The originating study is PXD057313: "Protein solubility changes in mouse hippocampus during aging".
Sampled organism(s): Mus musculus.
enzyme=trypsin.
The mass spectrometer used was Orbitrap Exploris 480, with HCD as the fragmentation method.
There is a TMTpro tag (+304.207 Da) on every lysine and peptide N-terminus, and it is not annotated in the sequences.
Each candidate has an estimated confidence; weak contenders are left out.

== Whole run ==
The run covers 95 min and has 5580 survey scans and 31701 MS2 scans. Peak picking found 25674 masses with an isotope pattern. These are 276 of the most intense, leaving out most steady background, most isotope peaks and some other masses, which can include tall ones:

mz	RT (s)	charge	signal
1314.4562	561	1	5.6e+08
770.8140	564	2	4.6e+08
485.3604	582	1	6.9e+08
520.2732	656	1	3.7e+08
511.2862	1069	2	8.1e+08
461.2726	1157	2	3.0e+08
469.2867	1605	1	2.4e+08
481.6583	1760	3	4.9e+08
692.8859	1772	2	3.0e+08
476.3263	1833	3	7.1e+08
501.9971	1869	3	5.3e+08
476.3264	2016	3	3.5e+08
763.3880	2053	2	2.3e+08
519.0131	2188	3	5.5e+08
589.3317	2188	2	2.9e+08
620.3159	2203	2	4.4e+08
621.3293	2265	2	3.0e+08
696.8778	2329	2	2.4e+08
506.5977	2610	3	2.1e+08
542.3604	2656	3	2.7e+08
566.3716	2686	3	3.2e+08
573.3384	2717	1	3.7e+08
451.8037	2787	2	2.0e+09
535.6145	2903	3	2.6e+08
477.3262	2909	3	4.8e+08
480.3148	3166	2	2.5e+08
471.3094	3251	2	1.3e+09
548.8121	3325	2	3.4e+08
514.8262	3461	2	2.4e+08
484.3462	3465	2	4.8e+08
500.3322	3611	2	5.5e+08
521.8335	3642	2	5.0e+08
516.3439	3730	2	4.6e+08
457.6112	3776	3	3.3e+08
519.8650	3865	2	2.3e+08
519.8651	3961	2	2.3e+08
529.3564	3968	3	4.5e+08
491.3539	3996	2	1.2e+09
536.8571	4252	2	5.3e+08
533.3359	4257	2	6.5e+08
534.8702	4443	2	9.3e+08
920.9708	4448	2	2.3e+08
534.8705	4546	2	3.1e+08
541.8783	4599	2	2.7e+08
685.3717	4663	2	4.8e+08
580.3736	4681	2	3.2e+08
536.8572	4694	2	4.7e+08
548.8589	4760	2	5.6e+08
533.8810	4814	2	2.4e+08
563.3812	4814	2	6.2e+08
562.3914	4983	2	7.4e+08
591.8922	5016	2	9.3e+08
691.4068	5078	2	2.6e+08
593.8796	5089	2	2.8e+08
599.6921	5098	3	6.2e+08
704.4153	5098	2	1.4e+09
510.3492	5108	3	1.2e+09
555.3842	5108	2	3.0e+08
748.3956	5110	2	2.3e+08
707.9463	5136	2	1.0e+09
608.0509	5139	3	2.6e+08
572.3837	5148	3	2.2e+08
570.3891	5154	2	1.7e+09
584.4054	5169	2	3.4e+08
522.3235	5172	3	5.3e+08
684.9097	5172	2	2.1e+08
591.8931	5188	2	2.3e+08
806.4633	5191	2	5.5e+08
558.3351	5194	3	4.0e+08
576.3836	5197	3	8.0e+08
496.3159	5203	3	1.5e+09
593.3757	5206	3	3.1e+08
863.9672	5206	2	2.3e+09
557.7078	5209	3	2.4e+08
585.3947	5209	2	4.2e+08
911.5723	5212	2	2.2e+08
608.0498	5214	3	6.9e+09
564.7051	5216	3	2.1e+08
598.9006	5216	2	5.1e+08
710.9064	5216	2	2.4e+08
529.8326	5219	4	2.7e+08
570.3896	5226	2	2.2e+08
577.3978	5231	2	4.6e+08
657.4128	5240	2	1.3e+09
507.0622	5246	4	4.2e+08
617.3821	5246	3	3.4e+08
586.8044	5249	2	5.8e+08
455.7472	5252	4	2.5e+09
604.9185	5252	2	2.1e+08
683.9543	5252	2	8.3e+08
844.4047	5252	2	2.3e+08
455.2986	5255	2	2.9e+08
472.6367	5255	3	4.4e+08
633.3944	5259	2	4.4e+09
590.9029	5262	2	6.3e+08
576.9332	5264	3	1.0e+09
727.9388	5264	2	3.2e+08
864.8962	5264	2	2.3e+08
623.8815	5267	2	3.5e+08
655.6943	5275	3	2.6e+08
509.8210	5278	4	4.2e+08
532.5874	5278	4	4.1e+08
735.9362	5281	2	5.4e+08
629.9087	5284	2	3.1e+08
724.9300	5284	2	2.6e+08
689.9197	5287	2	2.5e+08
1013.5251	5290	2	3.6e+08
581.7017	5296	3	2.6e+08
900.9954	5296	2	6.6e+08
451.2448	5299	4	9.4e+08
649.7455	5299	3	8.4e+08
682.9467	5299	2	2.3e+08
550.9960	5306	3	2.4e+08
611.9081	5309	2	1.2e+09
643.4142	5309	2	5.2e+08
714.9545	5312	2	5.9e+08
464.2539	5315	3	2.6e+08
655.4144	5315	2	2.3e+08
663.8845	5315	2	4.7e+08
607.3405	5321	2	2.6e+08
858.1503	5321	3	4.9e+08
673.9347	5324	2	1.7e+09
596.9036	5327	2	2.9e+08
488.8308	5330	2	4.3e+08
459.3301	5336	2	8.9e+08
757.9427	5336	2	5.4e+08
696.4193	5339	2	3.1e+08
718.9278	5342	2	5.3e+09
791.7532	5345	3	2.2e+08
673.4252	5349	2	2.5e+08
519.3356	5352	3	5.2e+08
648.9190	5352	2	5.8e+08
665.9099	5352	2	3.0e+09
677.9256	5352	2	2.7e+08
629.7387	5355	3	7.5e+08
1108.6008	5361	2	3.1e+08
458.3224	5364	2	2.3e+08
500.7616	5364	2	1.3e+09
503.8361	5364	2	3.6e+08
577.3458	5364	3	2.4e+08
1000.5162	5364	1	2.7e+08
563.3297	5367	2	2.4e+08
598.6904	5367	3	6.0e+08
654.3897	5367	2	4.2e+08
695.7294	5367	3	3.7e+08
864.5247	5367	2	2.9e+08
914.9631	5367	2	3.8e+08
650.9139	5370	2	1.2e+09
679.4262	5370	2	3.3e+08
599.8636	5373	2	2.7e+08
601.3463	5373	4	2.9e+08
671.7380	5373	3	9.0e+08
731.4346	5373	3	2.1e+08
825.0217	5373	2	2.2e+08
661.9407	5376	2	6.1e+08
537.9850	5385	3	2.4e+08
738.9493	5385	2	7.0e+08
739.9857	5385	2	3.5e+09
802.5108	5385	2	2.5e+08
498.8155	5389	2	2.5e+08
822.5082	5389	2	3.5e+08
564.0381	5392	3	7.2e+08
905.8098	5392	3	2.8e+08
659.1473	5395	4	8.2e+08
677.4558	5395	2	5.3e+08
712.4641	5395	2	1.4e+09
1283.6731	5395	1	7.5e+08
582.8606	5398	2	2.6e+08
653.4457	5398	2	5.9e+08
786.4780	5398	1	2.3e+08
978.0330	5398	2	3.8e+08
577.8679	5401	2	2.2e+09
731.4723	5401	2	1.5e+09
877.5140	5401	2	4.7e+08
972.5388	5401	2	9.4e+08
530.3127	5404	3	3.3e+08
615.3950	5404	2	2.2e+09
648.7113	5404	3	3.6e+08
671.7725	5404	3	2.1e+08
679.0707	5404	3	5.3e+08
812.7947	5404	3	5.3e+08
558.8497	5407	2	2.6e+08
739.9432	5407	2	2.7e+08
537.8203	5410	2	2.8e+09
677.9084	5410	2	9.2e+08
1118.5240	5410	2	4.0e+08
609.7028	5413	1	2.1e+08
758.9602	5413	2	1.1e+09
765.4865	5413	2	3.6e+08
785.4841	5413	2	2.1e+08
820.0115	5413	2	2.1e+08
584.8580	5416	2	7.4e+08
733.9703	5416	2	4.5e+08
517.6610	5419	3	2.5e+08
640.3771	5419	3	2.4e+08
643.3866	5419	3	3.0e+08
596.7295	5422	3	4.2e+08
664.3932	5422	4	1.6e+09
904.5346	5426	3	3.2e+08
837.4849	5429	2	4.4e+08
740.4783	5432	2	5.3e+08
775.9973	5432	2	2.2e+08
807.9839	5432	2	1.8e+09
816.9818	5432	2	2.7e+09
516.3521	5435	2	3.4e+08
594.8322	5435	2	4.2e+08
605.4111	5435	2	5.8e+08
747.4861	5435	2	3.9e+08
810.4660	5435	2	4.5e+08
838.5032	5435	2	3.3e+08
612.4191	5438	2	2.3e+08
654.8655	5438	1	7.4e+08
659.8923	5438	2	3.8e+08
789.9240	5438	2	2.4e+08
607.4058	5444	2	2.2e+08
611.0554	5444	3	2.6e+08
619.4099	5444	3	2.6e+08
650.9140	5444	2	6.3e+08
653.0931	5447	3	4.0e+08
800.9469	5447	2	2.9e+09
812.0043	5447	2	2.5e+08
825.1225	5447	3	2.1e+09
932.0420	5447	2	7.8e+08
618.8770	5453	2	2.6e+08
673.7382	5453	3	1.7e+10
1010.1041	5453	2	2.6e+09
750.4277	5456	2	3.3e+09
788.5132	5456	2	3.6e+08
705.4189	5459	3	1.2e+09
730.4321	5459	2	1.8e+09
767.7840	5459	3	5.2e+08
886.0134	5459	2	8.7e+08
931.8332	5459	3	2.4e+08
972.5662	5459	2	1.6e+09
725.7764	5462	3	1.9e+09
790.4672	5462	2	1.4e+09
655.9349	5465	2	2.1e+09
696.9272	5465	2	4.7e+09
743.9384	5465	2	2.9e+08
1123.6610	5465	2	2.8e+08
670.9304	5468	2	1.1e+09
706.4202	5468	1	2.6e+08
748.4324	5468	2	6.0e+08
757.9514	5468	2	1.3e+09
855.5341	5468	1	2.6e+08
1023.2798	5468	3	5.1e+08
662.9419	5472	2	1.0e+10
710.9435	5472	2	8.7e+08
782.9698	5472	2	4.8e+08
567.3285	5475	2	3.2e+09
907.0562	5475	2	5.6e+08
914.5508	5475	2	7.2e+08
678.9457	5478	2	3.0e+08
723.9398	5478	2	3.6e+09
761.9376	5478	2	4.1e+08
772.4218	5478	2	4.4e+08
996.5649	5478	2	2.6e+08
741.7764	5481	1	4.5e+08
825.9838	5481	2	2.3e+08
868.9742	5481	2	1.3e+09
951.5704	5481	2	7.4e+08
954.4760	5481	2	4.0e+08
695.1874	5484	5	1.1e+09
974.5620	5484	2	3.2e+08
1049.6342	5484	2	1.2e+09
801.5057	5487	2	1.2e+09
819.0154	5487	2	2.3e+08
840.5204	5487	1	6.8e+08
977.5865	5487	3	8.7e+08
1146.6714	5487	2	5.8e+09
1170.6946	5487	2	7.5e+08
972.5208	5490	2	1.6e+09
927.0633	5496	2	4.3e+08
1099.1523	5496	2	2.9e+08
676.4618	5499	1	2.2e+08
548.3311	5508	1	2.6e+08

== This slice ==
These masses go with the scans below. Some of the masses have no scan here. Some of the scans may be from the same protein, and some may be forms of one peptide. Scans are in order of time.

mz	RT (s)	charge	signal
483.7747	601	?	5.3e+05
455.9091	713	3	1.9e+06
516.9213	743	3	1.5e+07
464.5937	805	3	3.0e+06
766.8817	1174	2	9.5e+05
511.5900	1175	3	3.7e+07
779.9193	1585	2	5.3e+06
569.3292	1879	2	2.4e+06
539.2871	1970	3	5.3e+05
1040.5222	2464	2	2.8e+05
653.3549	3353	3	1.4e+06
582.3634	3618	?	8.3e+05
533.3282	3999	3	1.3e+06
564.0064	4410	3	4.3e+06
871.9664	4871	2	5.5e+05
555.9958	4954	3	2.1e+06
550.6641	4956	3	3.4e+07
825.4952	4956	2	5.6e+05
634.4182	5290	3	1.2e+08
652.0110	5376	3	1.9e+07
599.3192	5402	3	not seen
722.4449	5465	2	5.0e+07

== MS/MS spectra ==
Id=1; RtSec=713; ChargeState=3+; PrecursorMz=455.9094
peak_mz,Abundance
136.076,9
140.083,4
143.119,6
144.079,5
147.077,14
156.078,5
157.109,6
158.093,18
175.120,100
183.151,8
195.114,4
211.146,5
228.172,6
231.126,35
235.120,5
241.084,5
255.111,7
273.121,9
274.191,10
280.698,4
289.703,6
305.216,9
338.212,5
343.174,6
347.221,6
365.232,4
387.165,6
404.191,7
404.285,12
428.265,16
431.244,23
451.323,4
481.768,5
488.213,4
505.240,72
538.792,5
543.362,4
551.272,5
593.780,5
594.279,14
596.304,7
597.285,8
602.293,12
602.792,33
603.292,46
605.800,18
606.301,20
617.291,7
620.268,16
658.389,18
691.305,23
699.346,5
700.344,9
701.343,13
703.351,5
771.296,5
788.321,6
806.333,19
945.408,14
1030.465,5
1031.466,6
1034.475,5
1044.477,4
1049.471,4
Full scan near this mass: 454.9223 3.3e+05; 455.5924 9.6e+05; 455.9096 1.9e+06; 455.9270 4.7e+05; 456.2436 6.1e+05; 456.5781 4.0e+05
Peak labels: y1+ = 175.120 | y3+ = 404.191 | y4+ = 505.240 | y5+ = 620.268 | y6+ = 691.305 | y7+ = 806.333 | b1+ = 404.285 | b2++ = 280.698 | b3++ = 338.212 | b5++ = 431.244 | b6++ = 481.768 | b7++ = 538.792 | b8++ = 596.304 | y1-H2O+ = 157.109 | y1-NH3+ = 158.093 | y2-NH3+ = 273.121 | y3-NH3+ = 387.165 | y4-NH3+ = 488.213 | y7-H2O+ = 788.321 | y8-NH3+ = 945.408 | b2-NH3+ = 543.362 | b3-NH3+ = 658.389 | internal RDA = 343.174 | cleaved tag = 305.216
Suggested sequence: VRDADTNDR
Confidence in the match: firm, 99%
Alternatives: nothing close
From: Synaptotagmin-3 (Syt3, O35681)

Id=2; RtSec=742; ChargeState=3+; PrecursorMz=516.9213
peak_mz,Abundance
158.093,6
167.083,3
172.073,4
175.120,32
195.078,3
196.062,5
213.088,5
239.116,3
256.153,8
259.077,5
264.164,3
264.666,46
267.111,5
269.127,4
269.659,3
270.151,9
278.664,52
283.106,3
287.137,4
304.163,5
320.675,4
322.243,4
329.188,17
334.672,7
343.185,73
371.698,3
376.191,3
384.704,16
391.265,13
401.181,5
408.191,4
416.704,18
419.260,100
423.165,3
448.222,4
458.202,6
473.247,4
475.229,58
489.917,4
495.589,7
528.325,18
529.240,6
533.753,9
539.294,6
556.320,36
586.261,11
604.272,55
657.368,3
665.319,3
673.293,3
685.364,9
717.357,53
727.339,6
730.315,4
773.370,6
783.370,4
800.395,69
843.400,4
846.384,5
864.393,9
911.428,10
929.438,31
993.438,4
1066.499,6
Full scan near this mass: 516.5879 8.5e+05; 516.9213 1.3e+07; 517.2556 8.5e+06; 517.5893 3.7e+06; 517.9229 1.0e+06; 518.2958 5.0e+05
Peak labels: y1+ = 175.120 | y2+ = 304.163 | y4+ = 475.229 | y5+ = 604.272 | y6+ = 717.357 | y7+ = 864.393 | y8+ = 993.438 | b1+ = 419.260 | b2+ = 556.320 | b2++ = 278.664 | b3+ = 685.364 | b3++ = 343.185 | b4++ = 416.704 | b5++ = 473.247 | y1-NH3+ = 158.093 | y2-NH3+ = 287.137 | y3-NH3+ = 401.181 | y4-NH3+ = 458.202 | y5-H2O+ = 586.261 | y7-CH4SO+ = 800.395 | y7-H2O+ = 846.384 | y8-CH4SO+ = 929.438 | y9-CH4SO+ = 1066.499 | b2-NH3+ = 539.294 | b2-H2O++ = 269.659 | b2-NH3++ = 270.151 | b3-NH3++ = 334.672 | b4-NH3++ = 408.191 | a1+ = 391.265 | a2+ = 528.325 | a3+ = 657.368 | precursor-CH4SO+++ = 495.589 | internal GN = 172.073 | internal HE-CO = 239.116 | internal HE = 267.111
Suggested sequence: NHEM[Oxidation]LEGNER
Confidence in the match: firm, 99%
Alternatives: nothing close
From: Glutamate receptor 2 (Gria2, P23819)

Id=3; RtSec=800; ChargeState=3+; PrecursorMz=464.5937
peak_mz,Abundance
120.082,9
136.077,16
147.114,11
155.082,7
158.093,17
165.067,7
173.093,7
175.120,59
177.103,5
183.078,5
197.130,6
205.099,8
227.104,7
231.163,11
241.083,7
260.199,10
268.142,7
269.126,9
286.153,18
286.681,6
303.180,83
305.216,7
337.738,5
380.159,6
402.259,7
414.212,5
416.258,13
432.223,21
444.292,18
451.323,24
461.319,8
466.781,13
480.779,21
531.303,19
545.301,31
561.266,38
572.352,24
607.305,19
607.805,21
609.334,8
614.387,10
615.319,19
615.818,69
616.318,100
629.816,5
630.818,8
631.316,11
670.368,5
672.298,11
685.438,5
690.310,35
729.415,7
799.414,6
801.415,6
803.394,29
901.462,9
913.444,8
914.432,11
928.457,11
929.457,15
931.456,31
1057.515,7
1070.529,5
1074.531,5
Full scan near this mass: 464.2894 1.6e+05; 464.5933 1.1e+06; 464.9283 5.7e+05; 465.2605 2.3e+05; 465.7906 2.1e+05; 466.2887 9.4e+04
Peak labels: y1+ = 175.120 | y2+ = 303.180 | y3+ = 432.223 | y4+ = 561.266 | y5+ = 690.310 | y6+ = 803.394 | y7+ = 931.456 | b1+ = 461.319 | b1++ = 231.163 | b4++ = 416.258 | b5++ = 480.779 | b6++ = 545.301 | b7++ = 609.334 | y1-NH3+ = 158.093 | y2-NH3+ = 286.153 | y3-H2O+ = 414.212 | y5-H2O+ = 672.298 | y7-H2O+ = 913.444 | y7-NH3+ = 914.432 | b2-NH3+ = 572.352 | b2-NH3++ = 286.681 | b3-NH3+ = 685.438 | cleaved tag = 305.216
Suggested sequence: RQLEEEQR
Confidence in the match: firm, 99%
Alternatives: nothing close
From: Mitogen-activated protein kinase kinase kinase kinase 4 (Map4k4, P97820)

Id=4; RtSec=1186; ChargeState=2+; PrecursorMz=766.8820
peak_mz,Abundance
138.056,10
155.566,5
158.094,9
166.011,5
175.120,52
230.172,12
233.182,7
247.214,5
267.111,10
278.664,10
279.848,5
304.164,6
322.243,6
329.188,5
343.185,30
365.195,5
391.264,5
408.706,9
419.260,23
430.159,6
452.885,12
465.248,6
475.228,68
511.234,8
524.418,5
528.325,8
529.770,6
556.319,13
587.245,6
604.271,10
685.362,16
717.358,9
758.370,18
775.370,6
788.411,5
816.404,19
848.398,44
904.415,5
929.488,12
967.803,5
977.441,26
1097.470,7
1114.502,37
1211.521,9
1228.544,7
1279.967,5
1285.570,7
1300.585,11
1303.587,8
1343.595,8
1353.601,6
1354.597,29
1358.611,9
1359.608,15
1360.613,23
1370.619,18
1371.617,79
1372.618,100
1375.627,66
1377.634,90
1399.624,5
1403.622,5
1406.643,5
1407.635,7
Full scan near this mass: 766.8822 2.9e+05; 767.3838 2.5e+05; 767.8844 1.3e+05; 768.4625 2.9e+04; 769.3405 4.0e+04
Against scan 2, this peptide measures about 15.99 Da lighter. The peaks in common include scan 2's b1+, b2+, b3+, y1+, y2+, y4+, y5+ and y6+. Shifted by that mass, divided by the ion's charge: scan 2's b5++ to 465.248, y7+ to 848.398, y8+ to 977.441.
Peak labels: y1+ = 175.120 | y2+ = 304.164 | y4+ = 475.228 | y5+ = 604.271 | y6+ = 717.358 | y7+ = 848.398 | y8+ = 977.441 | y9+ = 1114.502 | b1+ = 419.260 | b2+ = 556.319 | b3+ = 685.362 | b4+ = 816.404 | b5+ = 929.488 | b5++ = 465.248 | b6++ = 529.770 | y1-NH3+ = 158.094 | y5-NH3+ = 587.245 | y9-NH3+ = 1097.470 | a1+ = 391.264 | a2+ = 528.325 | a4+ = 788.411 | precursor-NH3++ = 758.370 | internal EGNE = 430.159 | internal HEML = 511.234
Suggested sequence: NHEMLEGNER
Confidence in the match: firm, 99%
Alternatives: nothing close
From: Glutamate receptor 2 (Gria2, P23819)

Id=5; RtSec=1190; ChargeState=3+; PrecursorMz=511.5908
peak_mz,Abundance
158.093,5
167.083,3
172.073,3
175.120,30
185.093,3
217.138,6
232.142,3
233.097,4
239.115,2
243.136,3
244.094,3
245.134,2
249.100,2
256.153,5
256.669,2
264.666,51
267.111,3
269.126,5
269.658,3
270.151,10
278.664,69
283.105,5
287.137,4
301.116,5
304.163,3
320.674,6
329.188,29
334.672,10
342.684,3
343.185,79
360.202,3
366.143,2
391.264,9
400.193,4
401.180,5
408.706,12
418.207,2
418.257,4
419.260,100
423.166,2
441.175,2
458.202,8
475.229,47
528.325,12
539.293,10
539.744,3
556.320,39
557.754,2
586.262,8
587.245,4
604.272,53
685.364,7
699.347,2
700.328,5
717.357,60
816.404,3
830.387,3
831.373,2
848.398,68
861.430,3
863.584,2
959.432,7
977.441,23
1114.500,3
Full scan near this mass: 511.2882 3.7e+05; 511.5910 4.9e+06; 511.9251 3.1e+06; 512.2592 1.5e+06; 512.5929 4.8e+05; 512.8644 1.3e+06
The same neutral mass as scan 4, in a different charge state and at about the same time. Recurring here: that scan's y1+, y2+, y4+, y5+, y6+, y7+, y8+ and y9+.
Peak labels: y1+ = 175.120 | y2+ = 304.163 | y3+ = 418.207 | y4+ = 475.229 | y5+ = 604.272 | y6+ = 717.357 | y7+ = 848.398 | y8+ = 977.441 | y9+ = 1114.500 | y9++ = 557.754 | b1+ = 419.260 | b2+ = 556.320 | b2++ = 278.664 | b3+ = 685.364 | b3++ = 343.185 | b4+ = 816.404 | b4++ = 408.706 | y1-NH3+ = 158.093 | y2-NH3+ = 287.137 | y3-H2O+ = 400.193 | y3-NH3+ = 401.180 | y4-NH3+ = 458.202 | y5-H2O+ = 586.262 | y5-NH3+ = 587.245 | y6-H2O+ = 699.347 | y6-NH3+ = 700.328 | y7-H2O+ = 830.387 | y7-NH3+ = 831.373 | y8-H2O+ = 959.432 | b2-NH3+ = 539.293 | b2-H2O++ = 269.658 | b2-NH3++ = 270.151 | b3-NH3++ = 334.672 | a1+ = 391.264 | a2+ = 528.325 | internal GN = 172.073 | internal ML-CO = 217.138 | internal HE-CO = 239.115 | internal LE = 243.136 | internal NE = 244.094 | internal ML = 245.134 | internal HE-H2O = 249.100 | internal HE = 267.111 | internal EGN-H2O = 283.105 | internal EGN = 301.116
Suggested sequence: NHEMLEGNER
Confidence in the match: firm, 99%
Alternatives: nothing close
From: Glutamate receptor 2 (Gria2, P23819)

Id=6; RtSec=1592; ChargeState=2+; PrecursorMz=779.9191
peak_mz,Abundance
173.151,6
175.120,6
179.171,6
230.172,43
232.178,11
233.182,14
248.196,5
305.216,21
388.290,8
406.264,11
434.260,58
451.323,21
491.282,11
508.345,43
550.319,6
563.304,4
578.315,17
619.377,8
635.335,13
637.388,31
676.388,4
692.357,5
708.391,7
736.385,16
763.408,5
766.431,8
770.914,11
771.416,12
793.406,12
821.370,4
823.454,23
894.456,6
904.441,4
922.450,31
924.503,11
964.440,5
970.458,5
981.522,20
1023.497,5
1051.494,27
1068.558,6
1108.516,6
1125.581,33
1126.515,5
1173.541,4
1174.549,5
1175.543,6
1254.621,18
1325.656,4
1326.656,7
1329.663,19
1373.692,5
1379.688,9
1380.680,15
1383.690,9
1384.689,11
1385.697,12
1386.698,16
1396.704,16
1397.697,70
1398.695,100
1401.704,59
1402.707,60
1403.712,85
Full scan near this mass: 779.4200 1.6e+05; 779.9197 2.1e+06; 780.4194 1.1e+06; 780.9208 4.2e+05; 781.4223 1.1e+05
Peak labels: y1+ = 451.323 | y2+ = 508.345 | y3+ = 637.388 | y4+ = 766.431 | y5+ = 823.454 | y6+ = 924.503 | y7+ = 981.522 | y8+ = 1068.558 | y9+ = 1125.581 | b1+ = 434.260 | b2+ = 491.282 | b3+ = 578.315 | b4+ = 635.335 | b5+ = 736.385 | b6+ = 793.406 | b7+ = 922.450 | b8+ = 1051.494 | b9+ = 1108.516 | y3-H2O+ = 619.377 | b7-H2O+ = 904.441 | a1+ = 406.264 | a3+ = 550.319 | a5+ = 708.391 | a7+ = 894.456 | a8+ = 1023.497 | precursor-H2O++ = 770.914 | cleaved tag = 305.216 | precursor-H2O++ isotope = 771.416
Suggested sequence: EGSGTGEEGK
Confidence in the match: firm, 99%
Alternatives: nothing close
From: Exocyst complex component 8 (Exoc8, Q6PGF7)

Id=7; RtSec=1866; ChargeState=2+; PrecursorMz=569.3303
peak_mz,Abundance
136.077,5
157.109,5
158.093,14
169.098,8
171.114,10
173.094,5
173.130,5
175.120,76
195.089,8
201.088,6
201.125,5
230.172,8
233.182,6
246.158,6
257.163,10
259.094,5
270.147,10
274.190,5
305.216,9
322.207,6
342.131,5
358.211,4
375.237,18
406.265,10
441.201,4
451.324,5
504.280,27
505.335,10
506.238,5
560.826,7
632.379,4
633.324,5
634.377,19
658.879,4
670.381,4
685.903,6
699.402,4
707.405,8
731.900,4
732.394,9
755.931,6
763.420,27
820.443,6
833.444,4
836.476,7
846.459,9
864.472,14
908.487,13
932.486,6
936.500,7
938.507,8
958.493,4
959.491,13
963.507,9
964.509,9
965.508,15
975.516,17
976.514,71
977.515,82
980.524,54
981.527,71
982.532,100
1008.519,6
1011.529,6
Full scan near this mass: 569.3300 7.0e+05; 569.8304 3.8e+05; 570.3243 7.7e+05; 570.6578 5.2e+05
Peak labels: y1+ = 175.120 | y2+ = 274.190 | y3+ = 375.237 | y4+ = 504.280 | y5+ = 633.324 | y6+ = 732.394 | b1+ = 406.265 | b2+ = 505.335 | b3+ = 634.377 | b4+ = 763.420 | b5+ = 864.472 | y1-H2O+ = 157.109 | y1-NH3+ = 158.093 | y2-NH3+ = 257.163 | y3-NH3+ = 358.211 | b5-H2O+ = 846.459 | a5+ = 836.476 | cleaved tag = 305.216
Suggested sequence: TVEETVR
Confidence in the match: firm, 99%
Alternatives: nothing close
From: Threonine--tRNA ligase 1, cytoplasmic (Tars1, Q9D0R2)

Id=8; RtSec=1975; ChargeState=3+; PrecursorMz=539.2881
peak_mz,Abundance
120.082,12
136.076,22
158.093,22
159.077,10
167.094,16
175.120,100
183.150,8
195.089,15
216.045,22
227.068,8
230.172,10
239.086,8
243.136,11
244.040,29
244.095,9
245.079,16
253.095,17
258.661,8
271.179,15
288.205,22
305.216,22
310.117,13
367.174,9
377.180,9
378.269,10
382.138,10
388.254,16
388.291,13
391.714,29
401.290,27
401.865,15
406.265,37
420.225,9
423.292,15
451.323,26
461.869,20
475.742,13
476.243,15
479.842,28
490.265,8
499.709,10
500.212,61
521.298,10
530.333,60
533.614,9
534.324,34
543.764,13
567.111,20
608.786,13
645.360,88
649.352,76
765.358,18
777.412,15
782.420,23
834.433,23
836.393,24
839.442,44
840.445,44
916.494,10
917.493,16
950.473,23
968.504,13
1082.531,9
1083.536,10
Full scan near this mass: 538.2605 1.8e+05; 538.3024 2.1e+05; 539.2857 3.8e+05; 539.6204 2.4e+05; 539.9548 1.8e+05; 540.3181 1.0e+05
Peak labels: y1+ = 175.120 | y2+ = 288.205 | y3+ = 401.290 | y4+ = 530.333 | y5+ = 645.360 | y6+ = 782.420 | y6++ = 391.714 | y7+ = 839.442 | y7++ = 420.225 | y9+ = 1082.531 | b1+ = 406.265 | b2+ = 534.324 | b3+ = 649.352 | b4+ = 777.412 | b5+ = 834.433 | b7++ = 543.764 | y1-NH3+ = 158.093 | y2-NH3+ = 271.179 | y8-NH3+ = 950.473 | y8-NH3++ = 475.742 | a1+ = 378.269 | precursor-NH3+++ = 533.614 | internal GH-CO = 167.094 | internal GH = 195.089 | internal DE-H2O = 227.068 | internal EL = 243.136 | internal QD = 244.095 | internal DE = 245.079 | internal HD = 253.095 | internal GHD = 310.117 | internal HDE = 382.138 | cleaved tag = 305.216 | y8-NH3++ isotope = 476.243 | y7+ isotope = 840.445 | y9+ isotope = 1083.536
Suggested sequence: TQDQGHDELLR
Confidence in the match: firm, 99%
Alternatives: nothing close
From: Zinc finger FYVE domain-containing protein 26 (Zfyve26, Q5DU37)

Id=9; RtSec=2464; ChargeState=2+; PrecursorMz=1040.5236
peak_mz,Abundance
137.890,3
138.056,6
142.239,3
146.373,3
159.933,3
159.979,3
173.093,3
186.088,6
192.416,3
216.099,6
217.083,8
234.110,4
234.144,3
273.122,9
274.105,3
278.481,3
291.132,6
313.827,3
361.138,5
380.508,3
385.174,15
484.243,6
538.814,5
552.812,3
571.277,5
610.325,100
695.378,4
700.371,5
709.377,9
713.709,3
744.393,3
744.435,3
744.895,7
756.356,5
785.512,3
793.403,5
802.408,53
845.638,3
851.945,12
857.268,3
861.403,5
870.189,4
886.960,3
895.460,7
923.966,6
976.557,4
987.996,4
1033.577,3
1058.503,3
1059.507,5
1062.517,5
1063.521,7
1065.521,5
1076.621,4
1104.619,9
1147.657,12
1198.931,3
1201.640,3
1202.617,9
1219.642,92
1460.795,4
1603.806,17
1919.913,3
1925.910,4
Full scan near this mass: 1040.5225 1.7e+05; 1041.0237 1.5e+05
Peak labels: y2+ = 234.110 | y3+ = 291.132 | y9+ = 861.403 | b7+ = 976.557 | b8+ = 1033.577 | b9+ = 1104.619 | b9++ = 552.812 | b10+ = 1219.642 | b10++ = 610.325 | b12++ = 709.377 | b13++ = 744.895 | b14+ = 1603.806 | b14++ = 802.408 | b15++ = 851.945 | b16++ = 895.460 | b17++ = 923.966 | b18++ = 987.996 | y2-H2O+ = 216.099 | y2-NH3+ = 217.083 | y3-H2O+ = 273.122 | y3-NH3+ = 274.105 | y4-NH3+ = 361.138 | b4-NH3+ = 744.435 | b10-H2O+ = 1201.640 | b10-NH3+ = 1202.617 | b12-H2O++ = 700.371 | b14-H2O++ = 793.403 | a9+ = 1076.621 | internal TA = 173.093 | internal GQ = 186.088 | internal ADPT = 385.174 | internal PTADV = 484.243 | internal PTADVS = 571.277
Suggested sequence: RAQTGSAGADPTADVSGQS
Confidence in the match: firm, 99%
Alternatives: nothing close
From: CLIP-associating protein 2 (Clasp2, Q8BRT1)

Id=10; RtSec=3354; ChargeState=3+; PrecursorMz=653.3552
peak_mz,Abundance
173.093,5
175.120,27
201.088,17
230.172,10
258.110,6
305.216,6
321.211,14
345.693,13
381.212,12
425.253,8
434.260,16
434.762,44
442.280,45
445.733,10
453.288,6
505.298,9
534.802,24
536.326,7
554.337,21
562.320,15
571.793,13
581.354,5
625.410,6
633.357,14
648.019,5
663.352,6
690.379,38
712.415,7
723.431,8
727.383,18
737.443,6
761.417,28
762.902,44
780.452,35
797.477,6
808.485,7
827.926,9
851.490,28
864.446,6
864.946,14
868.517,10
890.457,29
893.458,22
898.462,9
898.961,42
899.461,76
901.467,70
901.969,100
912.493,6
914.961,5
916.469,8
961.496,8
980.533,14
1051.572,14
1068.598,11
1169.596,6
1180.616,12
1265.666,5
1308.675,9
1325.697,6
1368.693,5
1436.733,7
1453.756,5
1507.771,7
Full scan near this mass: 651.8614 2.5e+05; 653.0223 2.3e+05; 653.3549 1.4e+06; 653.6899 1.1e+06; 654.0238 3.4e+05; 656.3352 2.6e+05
Peak labels: y1+ = 175.120 | y4+ = 442.280 | y8+ = 797.477 | y9+ = 868.517 | y9++ = 434.762 | y11+ = 1068.598 | y11++ = 534.802 | y14+ = 1325.697 | y14++ = 663.352 | y16+ = 1453.756 | y16++ = 727.383 | y17++ = 762.902 | b1+ = 434.260 | b2+ = 505.298 | b3+ = 562.320 | b4+ = 633.357 | b5+ = 690.379 | b6+ = 761.417 | b7+ = 890.457 | b8+ = 961.496 | y4-NH3+ = 425.253 | y5-NH3+ = 581.354 | y7-NH3+ = 723.431 | y8-NH3+ = 780.452 | y9-NH3+ = 851.490 | y10-NH3+ = 980.533 | y11-NH3+ = 1051.572 | y12-NH3+ = 1180.616 | y14-NH3+ = 1308.675 | y16-NH3+ = 1436.733 | y17-NH3+ = 1507.771 | internal AE-CO = 173.093 | internal AE = 201.088 | internal GAE = 258.110 | cleaved tag = 305.216
Suggested sequence: EAGAGAEAEAGAARPLGR
Confidence in the match: firm, 99%
Alternatives: nothing close
From: Nuclear protein localization protein 4 homolog (Nploc4, A0A991EQV5)

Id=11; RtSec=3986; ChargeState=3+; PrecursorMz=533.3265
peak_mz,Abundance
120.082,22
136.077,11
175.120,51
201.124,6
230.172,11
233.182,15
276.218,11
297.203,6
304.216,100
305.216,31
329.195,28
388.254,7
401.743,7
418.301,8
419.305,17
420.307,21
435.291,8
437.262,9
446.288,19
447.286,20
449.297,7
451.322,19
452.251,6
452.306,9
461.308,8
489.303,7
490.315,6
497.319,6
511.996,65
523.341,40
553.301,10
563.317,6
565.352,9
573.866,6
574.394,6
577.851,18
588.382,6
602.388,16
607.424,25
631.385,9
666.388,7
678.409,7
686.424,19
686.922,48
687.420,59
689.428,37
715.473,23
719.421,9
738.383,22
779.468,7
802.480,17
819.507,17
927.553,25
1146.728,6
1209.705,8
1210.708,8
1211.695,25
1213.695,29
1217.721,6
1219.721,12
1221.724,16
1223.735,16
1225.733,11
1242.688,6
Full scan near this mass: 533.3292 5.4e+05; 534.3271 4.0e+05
Peak labels: y1+ = 175.120 | y2+ = 607.424 | y2++ = 304.216 | y4+ = 819.507 | y6++ = 523.341 | y7+ = 1146.728 | y7++ = 573.866 | b1+ = 452.251 | b2+ = 553.301 | b3+ = 666.388 | b4+ = 779.468 | y4-NH3+ = 802.480 | y4-NH3++ = 401.743 | y7-NH3++ = 565.352 | b2-CH4SO+ = 489.303 | b3-CH4SO+ = 602.388 | b4-CH4SO+ = 715.473 | b6-CH4SO+ = 927.553 | precursor-CH4SO+++ = 511.996 | cleaved tag = 305.216
Suggested sequence: M[Oxidation]TILPDKR
Confidence in the match: good, 95%
Alternatives: nothing close
From: Synaptotagmin-11 (Syt11, Q9R0N3)

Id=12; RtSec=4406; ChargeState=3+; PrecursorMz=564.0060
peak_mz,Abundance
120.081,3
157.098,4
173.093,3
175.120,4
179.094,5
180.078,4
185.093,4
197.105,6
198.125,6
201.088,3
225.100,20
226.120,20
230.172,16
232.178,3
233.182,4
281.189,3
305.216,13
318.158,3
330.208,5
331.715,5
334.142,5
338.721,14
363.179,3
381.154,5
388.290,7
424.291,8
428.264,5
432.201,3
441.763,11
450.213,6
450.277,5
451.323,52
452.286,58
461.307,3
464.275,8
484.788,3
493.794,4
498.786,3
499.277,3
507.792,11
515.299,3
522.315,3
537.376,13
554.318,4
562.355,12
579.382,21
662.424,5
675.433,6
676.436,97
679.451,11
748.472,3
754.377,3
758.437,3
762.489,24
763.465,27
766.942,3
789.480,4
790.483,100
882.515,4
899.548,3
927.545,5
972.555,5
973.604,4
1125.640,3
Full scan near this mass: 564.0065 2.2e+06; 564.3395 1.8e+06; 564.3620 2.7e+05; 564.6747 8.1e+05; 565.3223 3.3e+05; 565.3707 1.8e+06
Peak labels: y1+ = 451.323 | y2+ = 579.382 | y3+ = 676.436 | y3++ = 338.721 | y4+ = 763.465 | y7+ = 1125.640 | b1+ = 452.286 | b3+ = 662.424 | b4+ = 790.483 | b5+ = 927.545 | b5++ = 464.275 | b6++ = 507.792 | y2-NH3+ = 562.355 | y3-NH3++ = 330.208 | y5-H2O+ = 882.515 | y5-H2O++ = 441.763 | y7-H2O++ = 554.318 | b6-H2O++ = 498.786 | b6-NH3++ = 499.277 | a1+ = 424.291 | a2+ = 537.376 | a4+ = 762.489 | a5+ = 899.548 | internal SP-CO = 157.098 | internal SP = 185.093 | internal HS-CO = 197.105 | internal PQ-CO = 198.125 | internal HS = 225.100 | internal PQ = 226.120 | internal PQH = 363.179 | internal PQHS = 450.213 | imm. F = 120.081 | cleaved tag = 305.216
Suggested sequence: FLPQHSPQK
Confidence in the match: firm, 99%
Alternatives: nothing close
From: FYVE, RhoGEF and PH domain-containing protein 4 (Fgd4, Q91ZT5)

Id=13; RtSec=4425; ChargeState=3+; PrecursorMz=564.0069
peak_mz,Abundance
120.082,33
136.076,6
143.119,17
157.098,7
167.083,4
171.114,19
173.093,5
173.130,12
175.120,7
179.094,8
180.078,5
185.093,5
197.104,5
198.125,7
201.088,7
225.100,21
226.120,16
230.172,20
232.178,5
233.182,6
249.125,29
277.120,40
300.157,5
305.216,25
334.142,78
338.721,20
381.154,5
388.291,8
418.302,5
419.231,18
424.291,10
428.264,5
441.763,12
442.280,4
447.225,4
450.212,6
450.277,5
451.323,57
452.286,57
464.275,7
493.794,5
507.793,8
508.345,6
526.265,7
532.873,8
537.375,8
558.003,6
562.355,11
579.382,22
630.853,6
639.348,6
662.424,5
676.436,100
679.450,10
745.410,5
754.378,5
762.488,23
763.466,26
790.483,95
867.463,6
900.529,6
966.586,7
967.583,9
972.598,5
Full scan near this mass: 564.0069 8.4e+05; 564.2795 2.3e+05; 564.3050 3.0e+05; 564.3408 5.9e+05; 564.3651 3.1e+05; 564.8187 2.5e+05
The same precursor as scan 12 and at about the same time. Recurring here: scan 12's b4+, b5++, b6++, y1+, y2+, y3+, y3++ and y4+.
Peak labels: y1+ = 451.323 | y2+ = 579.382 | y3+ = 676.436 | y3++ = 338.721 | y4+ = 763.466 | y5+ = 900.529 | b1+ = 452.286 | b3+ = 662.424 | b4+ = 790.483 | b5++ = 464.275 | b6++ = 507.793 | y2-NH3+ = 562.355 | y5-H2O++ = 441.763 | a1+ = 424.291 | a2+ = 537.375 | a4+ = 762.488 | precursor-H2O+++ = 558.003 | internal SP-CO = 157.098 | internal SP-H2O = 167.083 | internal SP = 185.093 | internal HS-CO = 197.104 | internal PQ-CO = 198.125 | internal HS = 225.100 | internal PQ = 226.120 | internal PQHS = 450.212 | imm. F = 120.082 | cleaved tag = 305.216
Suggested sequence: FLPQHSPQK
Confidence in the match: firm, 99%
Alternatives: nothing close
From: FYVE, RhoGEF and PH domain-containing protein 4 (Fgd4, Q91ZT5)

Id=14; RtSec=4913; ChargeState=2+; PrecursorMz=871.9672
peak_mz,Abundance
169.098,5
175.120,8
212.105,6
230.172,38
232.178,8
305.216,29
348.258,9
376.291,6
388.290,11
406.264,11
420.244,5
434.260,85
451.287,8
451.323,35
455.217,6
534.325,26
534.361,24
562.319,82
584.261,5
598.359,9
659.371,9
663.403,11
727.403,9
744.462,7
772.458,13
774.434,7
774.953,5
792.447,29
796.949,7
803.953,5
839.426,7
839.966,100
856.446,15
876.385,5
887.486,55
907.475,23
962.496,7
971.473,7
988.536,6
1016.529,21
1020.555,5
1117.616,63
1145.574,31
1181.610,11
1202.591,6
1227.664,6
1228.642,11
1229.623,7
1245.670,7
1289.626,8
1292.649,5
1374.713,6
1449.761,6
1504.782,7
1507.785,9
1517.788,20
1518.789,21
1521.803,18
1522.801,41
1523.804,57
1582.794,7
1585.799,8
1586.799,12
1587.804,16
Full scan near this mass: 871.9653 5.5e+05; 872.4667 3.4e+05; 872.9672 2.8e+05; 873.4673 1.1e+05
Peak labels: y1+ = 451.323 | y2+ = 598.359 | y3+ = 727.403 | y4+ = 856.446 | y5+ = 971.473 | y7+ = 1181.610 | b1+ = 434.260 | b2+ = 562.319 | b3+ = 659.371 | b4+ = 772.458 | b5+ = 887.486 | b6+ = 1016.529 | b7+ = 1145.574 | y2-CH4SO+ = 534.361 | y3-CH4SO+ = 663.403 | y4-CH4SO+ = 792.447 | y4-NH3+ = 839.426 | y5-CH4SO+ = 907.475 | y6-CH4SO+ = 1020.555 | y7-CH4SO+ = 1117.616 | y8-CH4SO+ = 1245.670 | y8-NH3+ = 1292.649 | a1+ = 406.264 | a2+ = 534.325 | a4+ = 744.462 | a6+ = 988.536 | precursor-CH4SO++ = 839.966 | internal PLDE = 455.217 | internal PLDEE = 584.261 | cleaved tag = 305.216
Suggested sequence: EQPLDEEM[Oxidation]K
Confidence in the match: firm, 99%
Alternatives: nothing close
From: Sodium/potassium-transporting ATPase subunit alpha-3 (Atp1a3, Q6PIC6)

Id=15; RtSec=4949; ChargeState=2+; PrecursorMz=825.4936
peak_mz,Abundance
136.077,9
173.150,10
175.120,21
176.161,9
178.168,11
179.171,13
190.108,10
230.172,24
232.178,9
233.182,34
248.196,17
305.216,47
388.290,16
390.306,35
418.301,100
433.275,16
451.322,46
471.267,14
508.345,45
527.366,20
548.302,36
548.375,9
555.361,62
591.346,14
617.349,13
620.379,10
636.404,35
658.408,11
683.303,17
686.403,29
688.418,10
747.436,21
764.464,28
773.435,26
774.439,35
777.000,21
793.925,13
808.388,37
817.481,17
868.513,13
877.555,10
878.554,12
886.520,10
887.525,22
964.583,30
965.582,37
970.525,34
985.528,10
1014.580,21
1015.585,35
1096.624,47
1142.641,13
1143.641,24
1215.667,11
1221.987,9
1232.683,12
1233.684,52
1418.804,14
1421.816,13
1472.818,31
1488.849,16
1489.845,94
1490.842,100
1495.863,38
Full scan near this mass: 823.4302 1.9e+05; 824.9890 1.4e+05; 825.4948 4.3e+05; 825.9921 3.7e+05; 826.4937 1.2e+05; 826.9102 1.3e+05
Peak labels: y1+ = 451.322 | y2+ = 508.345 | y3+ = 636.404 | y4+ = 764.464 | y5+ = 877.555 | y6+ = 964.583 | y8+ = 1232.683 | b1+ = 418.301 | b2+ = 555.361 | b3+ = 686.403 | b4+ = 773.435 | b5+ = 886.520 | b6+ = 1014.580 | b7+ = 1142.641 | y4-NH3+ = 747.436 | y8-NH3+ = 1215.667 | b5-H2O+ = 868.513 | a1+ = 390.306 | a2+ = 527.366 | a3+ = 658.408 | cleaved tag = 305.216
Suggested sequence: LHMSLQQGK
Confidence in the match: firm, 99%
Alternatives: nothing close
From: BAR/IMD domain-containing adapter protein 2 (Baiap2, Q8BKX1)

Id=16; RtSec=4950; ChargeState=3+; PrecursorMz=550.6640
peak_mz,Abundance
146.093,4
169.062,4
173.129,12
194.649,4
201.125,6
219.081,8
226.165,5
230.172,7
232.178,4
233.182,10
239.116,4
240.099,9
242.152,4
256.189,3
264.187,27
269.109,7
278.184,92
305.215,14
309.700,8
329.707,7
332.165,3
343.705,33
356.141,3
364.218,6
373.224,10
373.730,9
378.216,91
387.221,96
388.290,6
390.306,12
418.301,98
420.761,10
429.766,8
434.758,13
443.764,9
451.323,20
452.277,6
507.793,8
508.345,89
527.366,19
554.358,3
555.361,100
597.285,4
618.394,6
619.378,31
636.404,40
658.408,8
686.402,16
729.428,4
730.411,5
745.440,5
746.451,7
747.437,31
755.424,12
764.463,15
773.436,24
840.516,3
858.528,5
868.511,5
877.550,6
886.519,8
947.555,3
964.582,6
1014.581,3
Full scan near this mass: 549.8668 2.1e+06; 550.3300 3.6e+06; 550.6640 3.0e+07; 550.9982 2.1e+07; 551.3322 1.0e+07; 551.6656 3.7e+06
The same neutral mass as scan 15, at another charge and at about the same time. Shared peaks include scan 15's b5+, b6+, y1+, y2+, y3+, y4+, y5+ and y6+.
Peak labels: y1+ = 451.323 | y1++ = 226.165 | y2+ = 508.345 | y3+ = 636.404 | y4+ = 764.463 | y5+ = 877.550 | y6+ = 964.582 | b1+ = 418.301 | b2+ = 555.361 | b2++ = 278.184 | b3+ = 686.402 | b3++ = 343.705 | b4+ = 773.436 | b4++ = 387.221 | b5+ = 886.519 | b5++ = 443.764 | b6+ = 1014.581 | b6++ = 507.793 | y3-H2O+ = 618.394 | y3-NH3+ = 619.378 | y4-H2O+ = 746.451 | y4-NH3+ = 747.437 | y6-NH3+ = 947.555 | b4-H2O+ = 755.424 | b4-H2O++ = 378.216 | b5-H2O+ = 868.511 | b5-H2O++ = 434.758 | a1+ = 390.306 | a2+ = 527.366 | a3+ = 658.408 | a4+ = 745.440 | a5+ = 858.528 | internal SL-CO = 173.129 | internal SL = 201.125 | internal MS = 219.081 | internal LQ = 242.152 | internal HM = 269.109 | internal MSL = 332.165 | internal HMS = 356.141 | cleaved tag = 305.215
Suggested sequence: LHMSLQQGK
Confidence in the match: firm, 99%
Alternatives: nothing close
From: BAR/IMD domain-containing adapter protein 2 (Baiap2, Q8BKX1)

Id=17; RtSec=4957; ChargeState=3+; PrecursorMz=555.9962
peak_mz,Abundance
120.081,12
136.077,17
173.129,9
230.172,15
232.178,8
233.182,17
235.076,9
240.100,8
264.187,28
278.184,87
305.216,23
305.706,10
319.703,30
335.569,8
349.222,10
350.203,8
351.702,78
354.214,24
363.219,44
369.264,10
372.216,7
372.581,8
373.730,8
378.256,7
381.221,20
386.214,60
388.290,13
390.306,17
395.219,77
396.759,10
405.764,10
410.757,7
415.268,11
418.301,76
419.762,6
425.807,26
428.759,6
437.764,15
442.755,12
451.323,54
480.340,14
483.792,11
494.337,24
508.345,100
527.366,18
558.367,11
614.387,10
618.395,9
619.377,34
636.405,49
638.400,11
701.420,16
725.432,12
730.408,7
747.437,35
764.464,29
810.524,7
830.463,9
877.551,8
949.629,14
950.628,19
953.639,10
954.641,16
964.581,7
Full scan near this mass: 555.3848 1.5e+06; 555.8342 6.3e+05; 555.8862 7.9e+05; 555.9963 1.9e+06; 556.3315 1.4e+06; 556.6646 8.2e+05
Compared with scan 15, this peptide measures about 15.99 Da heavier. The peaks in common include that scan's b1+, y1+, y2+, y3+, y4+, y5+ and y6+.
Peak labels: y1+ = 451.323 | y2+ = 508.345 | y3+ = 636.405 | y4+ = 764.464 | y5+ = 877.551 | y6+ = 964.581 | b1+ = 418.301 | b2++ = 278.184 | b3++ = 351.702 | b4++ = 395.219 | y3-H2O+ = 618.395 | y3-NH3+ = 619.377 | y4-NH3+ = 747.437 | b3-CH4SO+ = 638.400 | b4-CH4SO+ = 725.432 | b4-H2O++ = 386.214 | b5-H2O++ = 442.755 | a1+ = 390.306 | a2+ = 527.366 | internal M[Oxidation]S = 235.076 | cleaved tag = 305.216
Suggested sequence: LHM[Oxidation]SLQQGK
Confidence in the match: firm, 99%
Alternatives: nothing close
From: BAR/IMD domain-containing adapter protein 2 (Baiap2, Q8BKX1)

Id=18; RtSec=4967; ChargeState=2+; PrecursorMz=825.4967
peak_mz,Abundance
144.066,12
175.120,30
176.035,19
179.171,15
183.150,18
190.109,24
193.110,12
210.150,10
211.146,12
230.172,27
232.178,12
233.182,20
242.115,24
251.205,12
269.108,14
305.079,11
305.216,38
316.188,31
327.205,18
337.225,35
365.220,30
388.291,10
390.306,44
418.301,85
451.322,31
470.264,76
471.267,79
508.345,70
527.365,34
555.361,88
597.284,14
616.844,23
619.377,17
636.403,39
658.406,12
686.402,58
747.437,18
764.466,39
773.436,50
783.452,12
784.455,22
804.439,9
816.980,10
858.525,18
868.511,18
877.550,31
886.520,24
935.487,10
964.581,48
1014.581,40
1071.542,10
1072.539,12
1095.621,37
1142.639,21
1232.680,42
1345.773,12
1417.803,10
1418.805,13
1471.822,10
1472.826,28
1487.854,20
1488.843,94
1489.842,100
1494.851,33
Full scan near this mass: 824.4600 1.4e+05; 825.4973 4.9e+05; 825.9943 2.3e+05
The same precursor as scan 15 and at about the same time. Shared peaks include scan 15's b7+, y1+, y2+, y3+, y4+, y5+, y6+ and y8+.
Peak labels: y1+ = 451.322 | y2+ = 508.345 | y3+ = 636.403 | y4+ = 764.466 | y5+ = 877.550 | y6+ = 964.581 | y7+ = 1095.621 | y8+ = 1232.680 | y8++ = 616.844 | b1+ = 418.301 | b2+ = 555.361 | b3+ = 686.402 | b4+ = 773.436 | b5+ = 886.520 | b6+ = 1014.581 | b7+ = 1142.639 | y3-NH3+ = 619.377 | y4-NH3+ = 747.437 | b5-H2O+ = 868.511 | a1+ = 390.306 | a2+ = 527.365 | a3+ = 658.406 | a5+ = 858.525 | precursor-NH3++ = 816.980 | internal HM = 269.108 | cleaved tag = 305.216
Suggested sequence: LHMSLQQGK
Confidence in the match: good, 90%
Alternatives: nothing close
From: BAR/IMD domain-containing adapter protein 2 (Baiap2, Q8BKX1)

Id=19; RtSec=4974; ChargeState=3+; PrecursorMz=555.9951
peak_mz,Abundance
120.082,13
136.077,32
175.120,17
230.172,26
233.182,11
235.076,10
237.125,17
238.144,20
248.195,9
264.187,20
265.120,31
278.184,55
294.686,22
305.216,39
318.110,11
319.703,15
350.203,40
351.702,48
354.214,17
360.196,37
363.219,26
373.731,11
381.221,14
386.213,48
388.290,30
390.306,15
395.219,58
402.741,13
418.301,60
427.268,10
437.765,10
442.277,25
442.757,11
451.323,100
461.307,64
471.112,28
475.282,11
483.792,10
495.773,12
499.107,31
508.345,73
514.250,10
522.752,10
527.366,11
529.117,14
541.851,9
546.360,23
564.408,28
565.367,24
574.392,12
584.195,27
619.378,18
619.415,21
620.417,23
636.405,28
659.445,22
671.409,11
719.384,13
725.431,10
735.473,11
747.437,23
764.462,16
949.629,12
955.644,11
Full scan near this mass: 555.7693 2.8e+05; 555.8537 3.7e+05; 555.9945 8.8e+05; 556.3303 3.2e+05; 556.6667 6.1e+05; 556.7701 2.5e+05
Same precursor as scan 17 and at about the same time. Shared peaks include scan 17's b1+, b2++, b3++, b4++, y1+, y2+, y3+ and y4+.
Peak labels: y1+ = 451.323 | y2+ = 508.345 | y3+ = 636.405 | y4+ = 764.462 | b1+ = 418.301 | b2++ = 278.184 | b3++ = 351.702 | b4++ = 395.219 | y3-NH3+ = 619.378 | y4-NH3+ = 747.437 | b4-CH4SO+ = 725.431 | b4-H2O++ = 386.213 | b5-H2O++ = 442.757 | a1+ = 390.306 | a2+ = 527.366 | cleaved tag = 305.216
Suggested sequence: LHM[Oxidation]SLQQGK
Confidence in the match: firm, 99%
Alternatives: nothing close
From: BAR/IMD domain-containing adapter protein 2 (Baiap2, Q8BKX1)

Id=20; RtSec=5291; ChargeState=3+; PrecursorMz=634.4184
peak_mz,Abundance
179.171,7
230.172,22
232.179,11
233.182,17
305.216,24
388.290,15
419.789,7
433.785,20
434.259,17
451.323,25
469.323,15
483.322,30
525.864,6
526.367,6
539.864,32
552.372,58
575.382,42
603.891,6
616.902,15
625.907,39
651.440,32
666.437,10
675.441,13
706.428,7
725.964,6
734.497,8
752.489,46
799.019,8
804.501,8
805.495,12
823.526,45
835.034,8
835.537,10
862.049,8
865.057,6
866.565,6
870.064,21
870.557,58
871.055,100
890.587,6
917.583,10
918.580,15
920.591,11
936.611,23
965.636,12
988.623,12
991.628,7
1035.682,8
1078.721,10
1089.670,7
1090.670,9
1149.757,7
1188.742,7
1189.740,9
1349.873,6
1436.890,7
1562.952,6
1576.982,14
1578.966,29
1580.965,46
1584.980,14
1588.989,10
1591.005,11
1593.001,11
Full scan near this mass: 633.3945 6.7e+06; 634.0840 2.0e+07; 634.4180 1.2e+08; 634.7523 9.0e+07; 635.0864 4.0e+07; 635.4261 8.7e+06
Peak labels: y1+ = 451.323 | y2+ = 552.372 | y3+ = 651.440 | y4+ = 752.489 | y5+ = 823.526 | y6+ = 936.611 | y7+ = 1035.682 | y8++ = 734.497 | b1+ = 434.259 | b2+ = 866.565 | b2++ = 433.785 | b3+ = 965.636 | b3++ = 483.322 | b4+ = 1078.721 | b4++ = 539.864 | b5+ = 1149.757 | b5++ = 575.382 | b6++ = 625.907 | b7+ = 1349.873 | b7++ = 675.441 | b8++ = 725.964 | b6-H2O++ = 616.902 | b7-H2O++ = 666.437 | cleaved tag = 305.216
Suggested sequence: EKVLATVTK
Confidence in the match: firm, 99%
Alternatives: nothing close
From: Large ribosomal subunit protein eL6 (Rpl6, P47911)

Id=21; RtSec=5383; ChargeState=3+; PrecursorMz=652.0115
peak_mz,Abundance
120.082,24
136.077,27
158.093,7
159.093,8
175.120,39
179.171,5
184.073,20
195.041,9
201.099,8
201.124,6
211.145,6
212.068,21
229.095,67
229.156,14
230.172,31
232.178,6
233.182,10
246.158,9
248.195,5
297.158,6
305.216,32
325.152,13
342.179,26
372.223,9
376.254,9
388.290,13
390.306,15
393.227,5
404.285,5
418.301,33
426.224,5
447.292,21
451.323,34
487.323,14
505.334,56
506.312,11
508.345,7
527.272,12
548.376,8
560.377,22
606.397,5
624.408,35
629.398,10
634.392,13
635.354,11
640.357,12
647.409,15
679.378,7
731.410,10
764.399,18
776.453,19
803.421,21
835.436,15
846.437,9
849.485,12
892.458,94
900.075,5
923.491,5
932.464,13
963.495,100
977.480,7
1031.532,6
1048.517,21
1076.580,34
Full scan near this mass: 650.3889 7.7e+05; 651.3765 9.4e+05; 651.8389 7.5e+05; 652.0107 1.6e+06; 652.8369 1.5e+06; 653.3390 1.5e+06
Peak labels: y1+ = 175.120 | y3+ = 426.224 | y4+ = 527.272 | y5+ = 640.357 | y6+ = 803.421 | y7+ = 932.464 | y8+ = 1031.532 | b1+ = 376.254 | b2+ = 447.292 | b3+ = 560.377 | b4+ = 647.409 | b5+ = 776.453 | b6+ = 923.491 | y1-NH3+ = 158.093 | b4-H2O+ = 629.398 | imm. Y = 136.077 | cleaved tag = 305.216
Suggested sequence: AALSEM[Oxidation]VEYITHNR
Confidence in the match: firm, 99%
Alternatives: nothing close
From: Serine/threonine-protein phosphatase 2A 56 kDa regulatory subunit gamma isoform (Ppp2r5c, Q60996)

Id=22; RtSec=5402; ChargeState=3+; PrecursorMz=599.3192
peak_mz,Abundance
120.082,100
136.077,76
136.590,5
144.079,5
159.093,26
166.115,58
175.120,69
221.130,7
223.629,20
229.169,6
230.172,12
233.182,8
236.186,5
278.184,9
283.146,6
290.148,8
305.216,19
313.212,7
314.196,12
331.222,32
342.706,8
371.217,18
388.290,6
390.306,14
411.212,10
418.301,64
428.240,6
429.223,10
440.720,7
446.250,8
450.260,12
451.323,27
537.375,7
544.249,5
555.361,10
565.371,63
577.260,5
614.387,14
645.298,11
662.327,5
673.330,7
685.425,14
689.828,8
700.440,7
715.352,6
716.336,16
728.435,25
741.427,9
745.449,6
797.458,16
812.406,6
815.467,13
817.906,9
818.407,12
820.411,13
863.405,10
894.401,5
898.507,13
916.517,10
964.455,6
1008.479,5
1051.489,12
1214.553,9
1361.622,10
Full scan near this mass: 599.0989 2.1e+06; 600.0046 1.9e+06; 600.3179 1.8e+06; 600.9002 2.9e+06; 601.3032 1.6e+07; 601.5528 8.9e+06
Peak labels: y1+ = 175.120 | y2+ = 331.222 | y2++ = 166.115 | y3+ = 446.250 | y3++ = 223.629 | y5+ = 662.327 | y7++ = 440.720 | y11++ = 689.828 | b1+ = 418.301 | b2+ = 565.371 | b3+ = 728.435 | b4+ = 815.467 | b5+ = 916.517 | y2-H2O+ = 313.212 | y2-NH3+ = 314.196 | y3-H2O+ = 428.240 | y3-NH3+ = 429.223 | y4-NH3+ = 544.249 | y5-NH3+ = 645.298 | y6-H2O+ = 715.352 | y6-NH3+ = 716.336 | y7-NH3+ = 863.405 | y8-NH3+ = 964.455 | y9-NH3+ = 1051.489 | y10-NH3+ = 1214.553 | y11-NH3+ = 1361.622 | b4-H2O+ = 797.458 | b5-H2O+ = 898.507 | a1+ = 390.306 | a2+ = 537.375 | a3+ = 700.440 | imm. F = 120.082 | imm. Y = 136.077 | cleaved tag = 305.216
Suggested sequence: LFYSTFATDDRR
Confidence in the match: firm, 99%
Alternatives: nothing close
From: Enoyl-CoA hydratase, mitochondrial (Echs1, Q8BH95)

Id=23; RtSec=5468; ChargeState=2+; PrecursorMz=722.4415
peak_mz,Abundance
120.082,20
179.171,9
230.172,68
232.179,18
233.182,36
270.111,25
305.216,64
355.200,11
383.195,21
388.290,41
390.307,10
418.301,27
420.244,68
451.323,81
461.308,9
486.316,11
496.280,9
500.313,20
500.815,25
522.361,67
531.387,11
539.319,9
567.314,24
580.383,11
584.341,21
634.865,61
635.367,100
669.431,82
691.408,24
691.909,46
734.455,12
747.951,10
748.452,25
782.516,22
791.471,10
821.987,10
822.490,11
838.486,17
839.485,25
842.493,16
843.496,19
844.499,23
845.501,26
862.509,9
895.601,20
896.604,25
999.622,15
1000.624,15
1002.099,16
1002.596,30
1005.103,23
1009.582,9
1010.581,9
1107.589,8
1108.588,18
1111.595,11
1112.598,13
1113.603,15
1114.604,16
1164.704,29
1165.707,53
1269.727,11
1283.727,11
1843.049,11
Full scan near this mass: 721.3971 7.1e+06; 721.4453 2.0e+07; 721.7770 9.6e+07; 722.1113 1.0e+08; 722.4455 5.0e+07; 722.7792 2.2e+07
Peak labels: y1+ = 451.323 | b1+ = 418.301 | b2+ = 531.387 | b4+ = 791.471 | b5+ = 862.509 | b5-H2O+ = 844.499 | a1+ = 390.307 | cleaved tag = 305.216
Suggested sequence: LLMEAMK
Confidence in the match: tentative, 40%
Alternatives: LIMEAMK (tentative, 40%)
I/L variants: identical fragment masses.
From: Kelch-like 4 (Klhl4, B1AZR0), if the peptide is right

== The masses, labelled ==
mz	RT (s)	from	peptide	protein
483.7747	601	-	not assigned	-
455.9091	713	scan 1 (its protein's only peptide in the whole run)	VRDADTNDR	Syt3 (rests on one peptide)
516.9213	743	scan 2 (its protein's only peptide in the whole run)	NHEM[Oxidation]LEGNER	Gria2 (rests on one peptide)
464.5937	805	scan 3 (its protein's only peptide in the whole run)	RQLEEEQR	Map4k4 (rests on one peptide)
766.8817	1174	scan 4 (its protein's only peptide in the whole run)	NHEMLEGNER	Gria2 (rests on one peptide)
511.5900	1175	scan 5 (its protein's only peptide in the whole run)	NHEMLEGNER	Gria2 (rests on one peptide)
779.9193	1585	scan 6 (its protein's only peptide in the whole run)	EGSGTGEEGK	Exoc8 (rests on one peptide)
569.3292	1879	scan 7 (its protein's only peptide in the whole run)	TVEETVR	Tars1 (rests on one peptide)
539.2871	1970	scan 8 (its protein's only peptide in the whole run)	TQDQGHDELLR	Zfyve26 (rests on one peptide)
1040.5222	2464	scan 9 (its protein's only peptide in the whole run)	RAQTGSAGADPTADVSGQS	Clasp2 (rests on one peptide)
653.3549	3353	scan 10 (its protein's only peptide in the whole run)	EAGAGAEAEAGAARPLGR	Nploc4 (rests on one peptide)
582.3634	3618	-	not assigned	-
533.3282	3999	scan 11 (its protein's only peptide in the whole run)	M[Oxidation]TILPDKR	Syt11 (rests on one peptide)
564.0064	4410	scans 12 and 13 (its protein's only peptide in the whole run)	FLPQHSPQK	Fgd4 (rests on one peptide)
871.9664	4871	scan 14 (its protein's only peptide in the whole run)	EQPLDEEM[Oxidation]K	Atp1a3 (rests on one peptide)
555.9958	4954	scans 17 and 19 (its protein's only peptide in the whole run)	LHM[Oxidation]SLQQGK	Baiap2 (rests on one peptide)
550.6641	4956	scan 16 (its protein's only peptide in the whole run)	LHMSLQQGK	Baiap2 (rests on one peptide)
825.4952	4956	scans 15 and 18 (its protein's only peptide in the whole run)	LHMSLQQGK	Baiap2 (rests on one peptide)
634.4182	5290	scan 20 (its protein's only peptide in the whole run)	EKVLATVTK	Rpl6 (rests on one peptide)
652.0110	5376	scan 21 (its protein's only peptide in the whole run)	AALSEM[Oxidation]VEYITHNR	Ppp2r5c (rests on one peptide)
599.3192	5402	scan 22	LFYSTFATDDRR	Echs1
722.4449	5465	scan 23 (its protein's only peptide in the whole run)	LLMEAMK (only a guess)	Klhl4, if the peptide is right (rests on one peptide)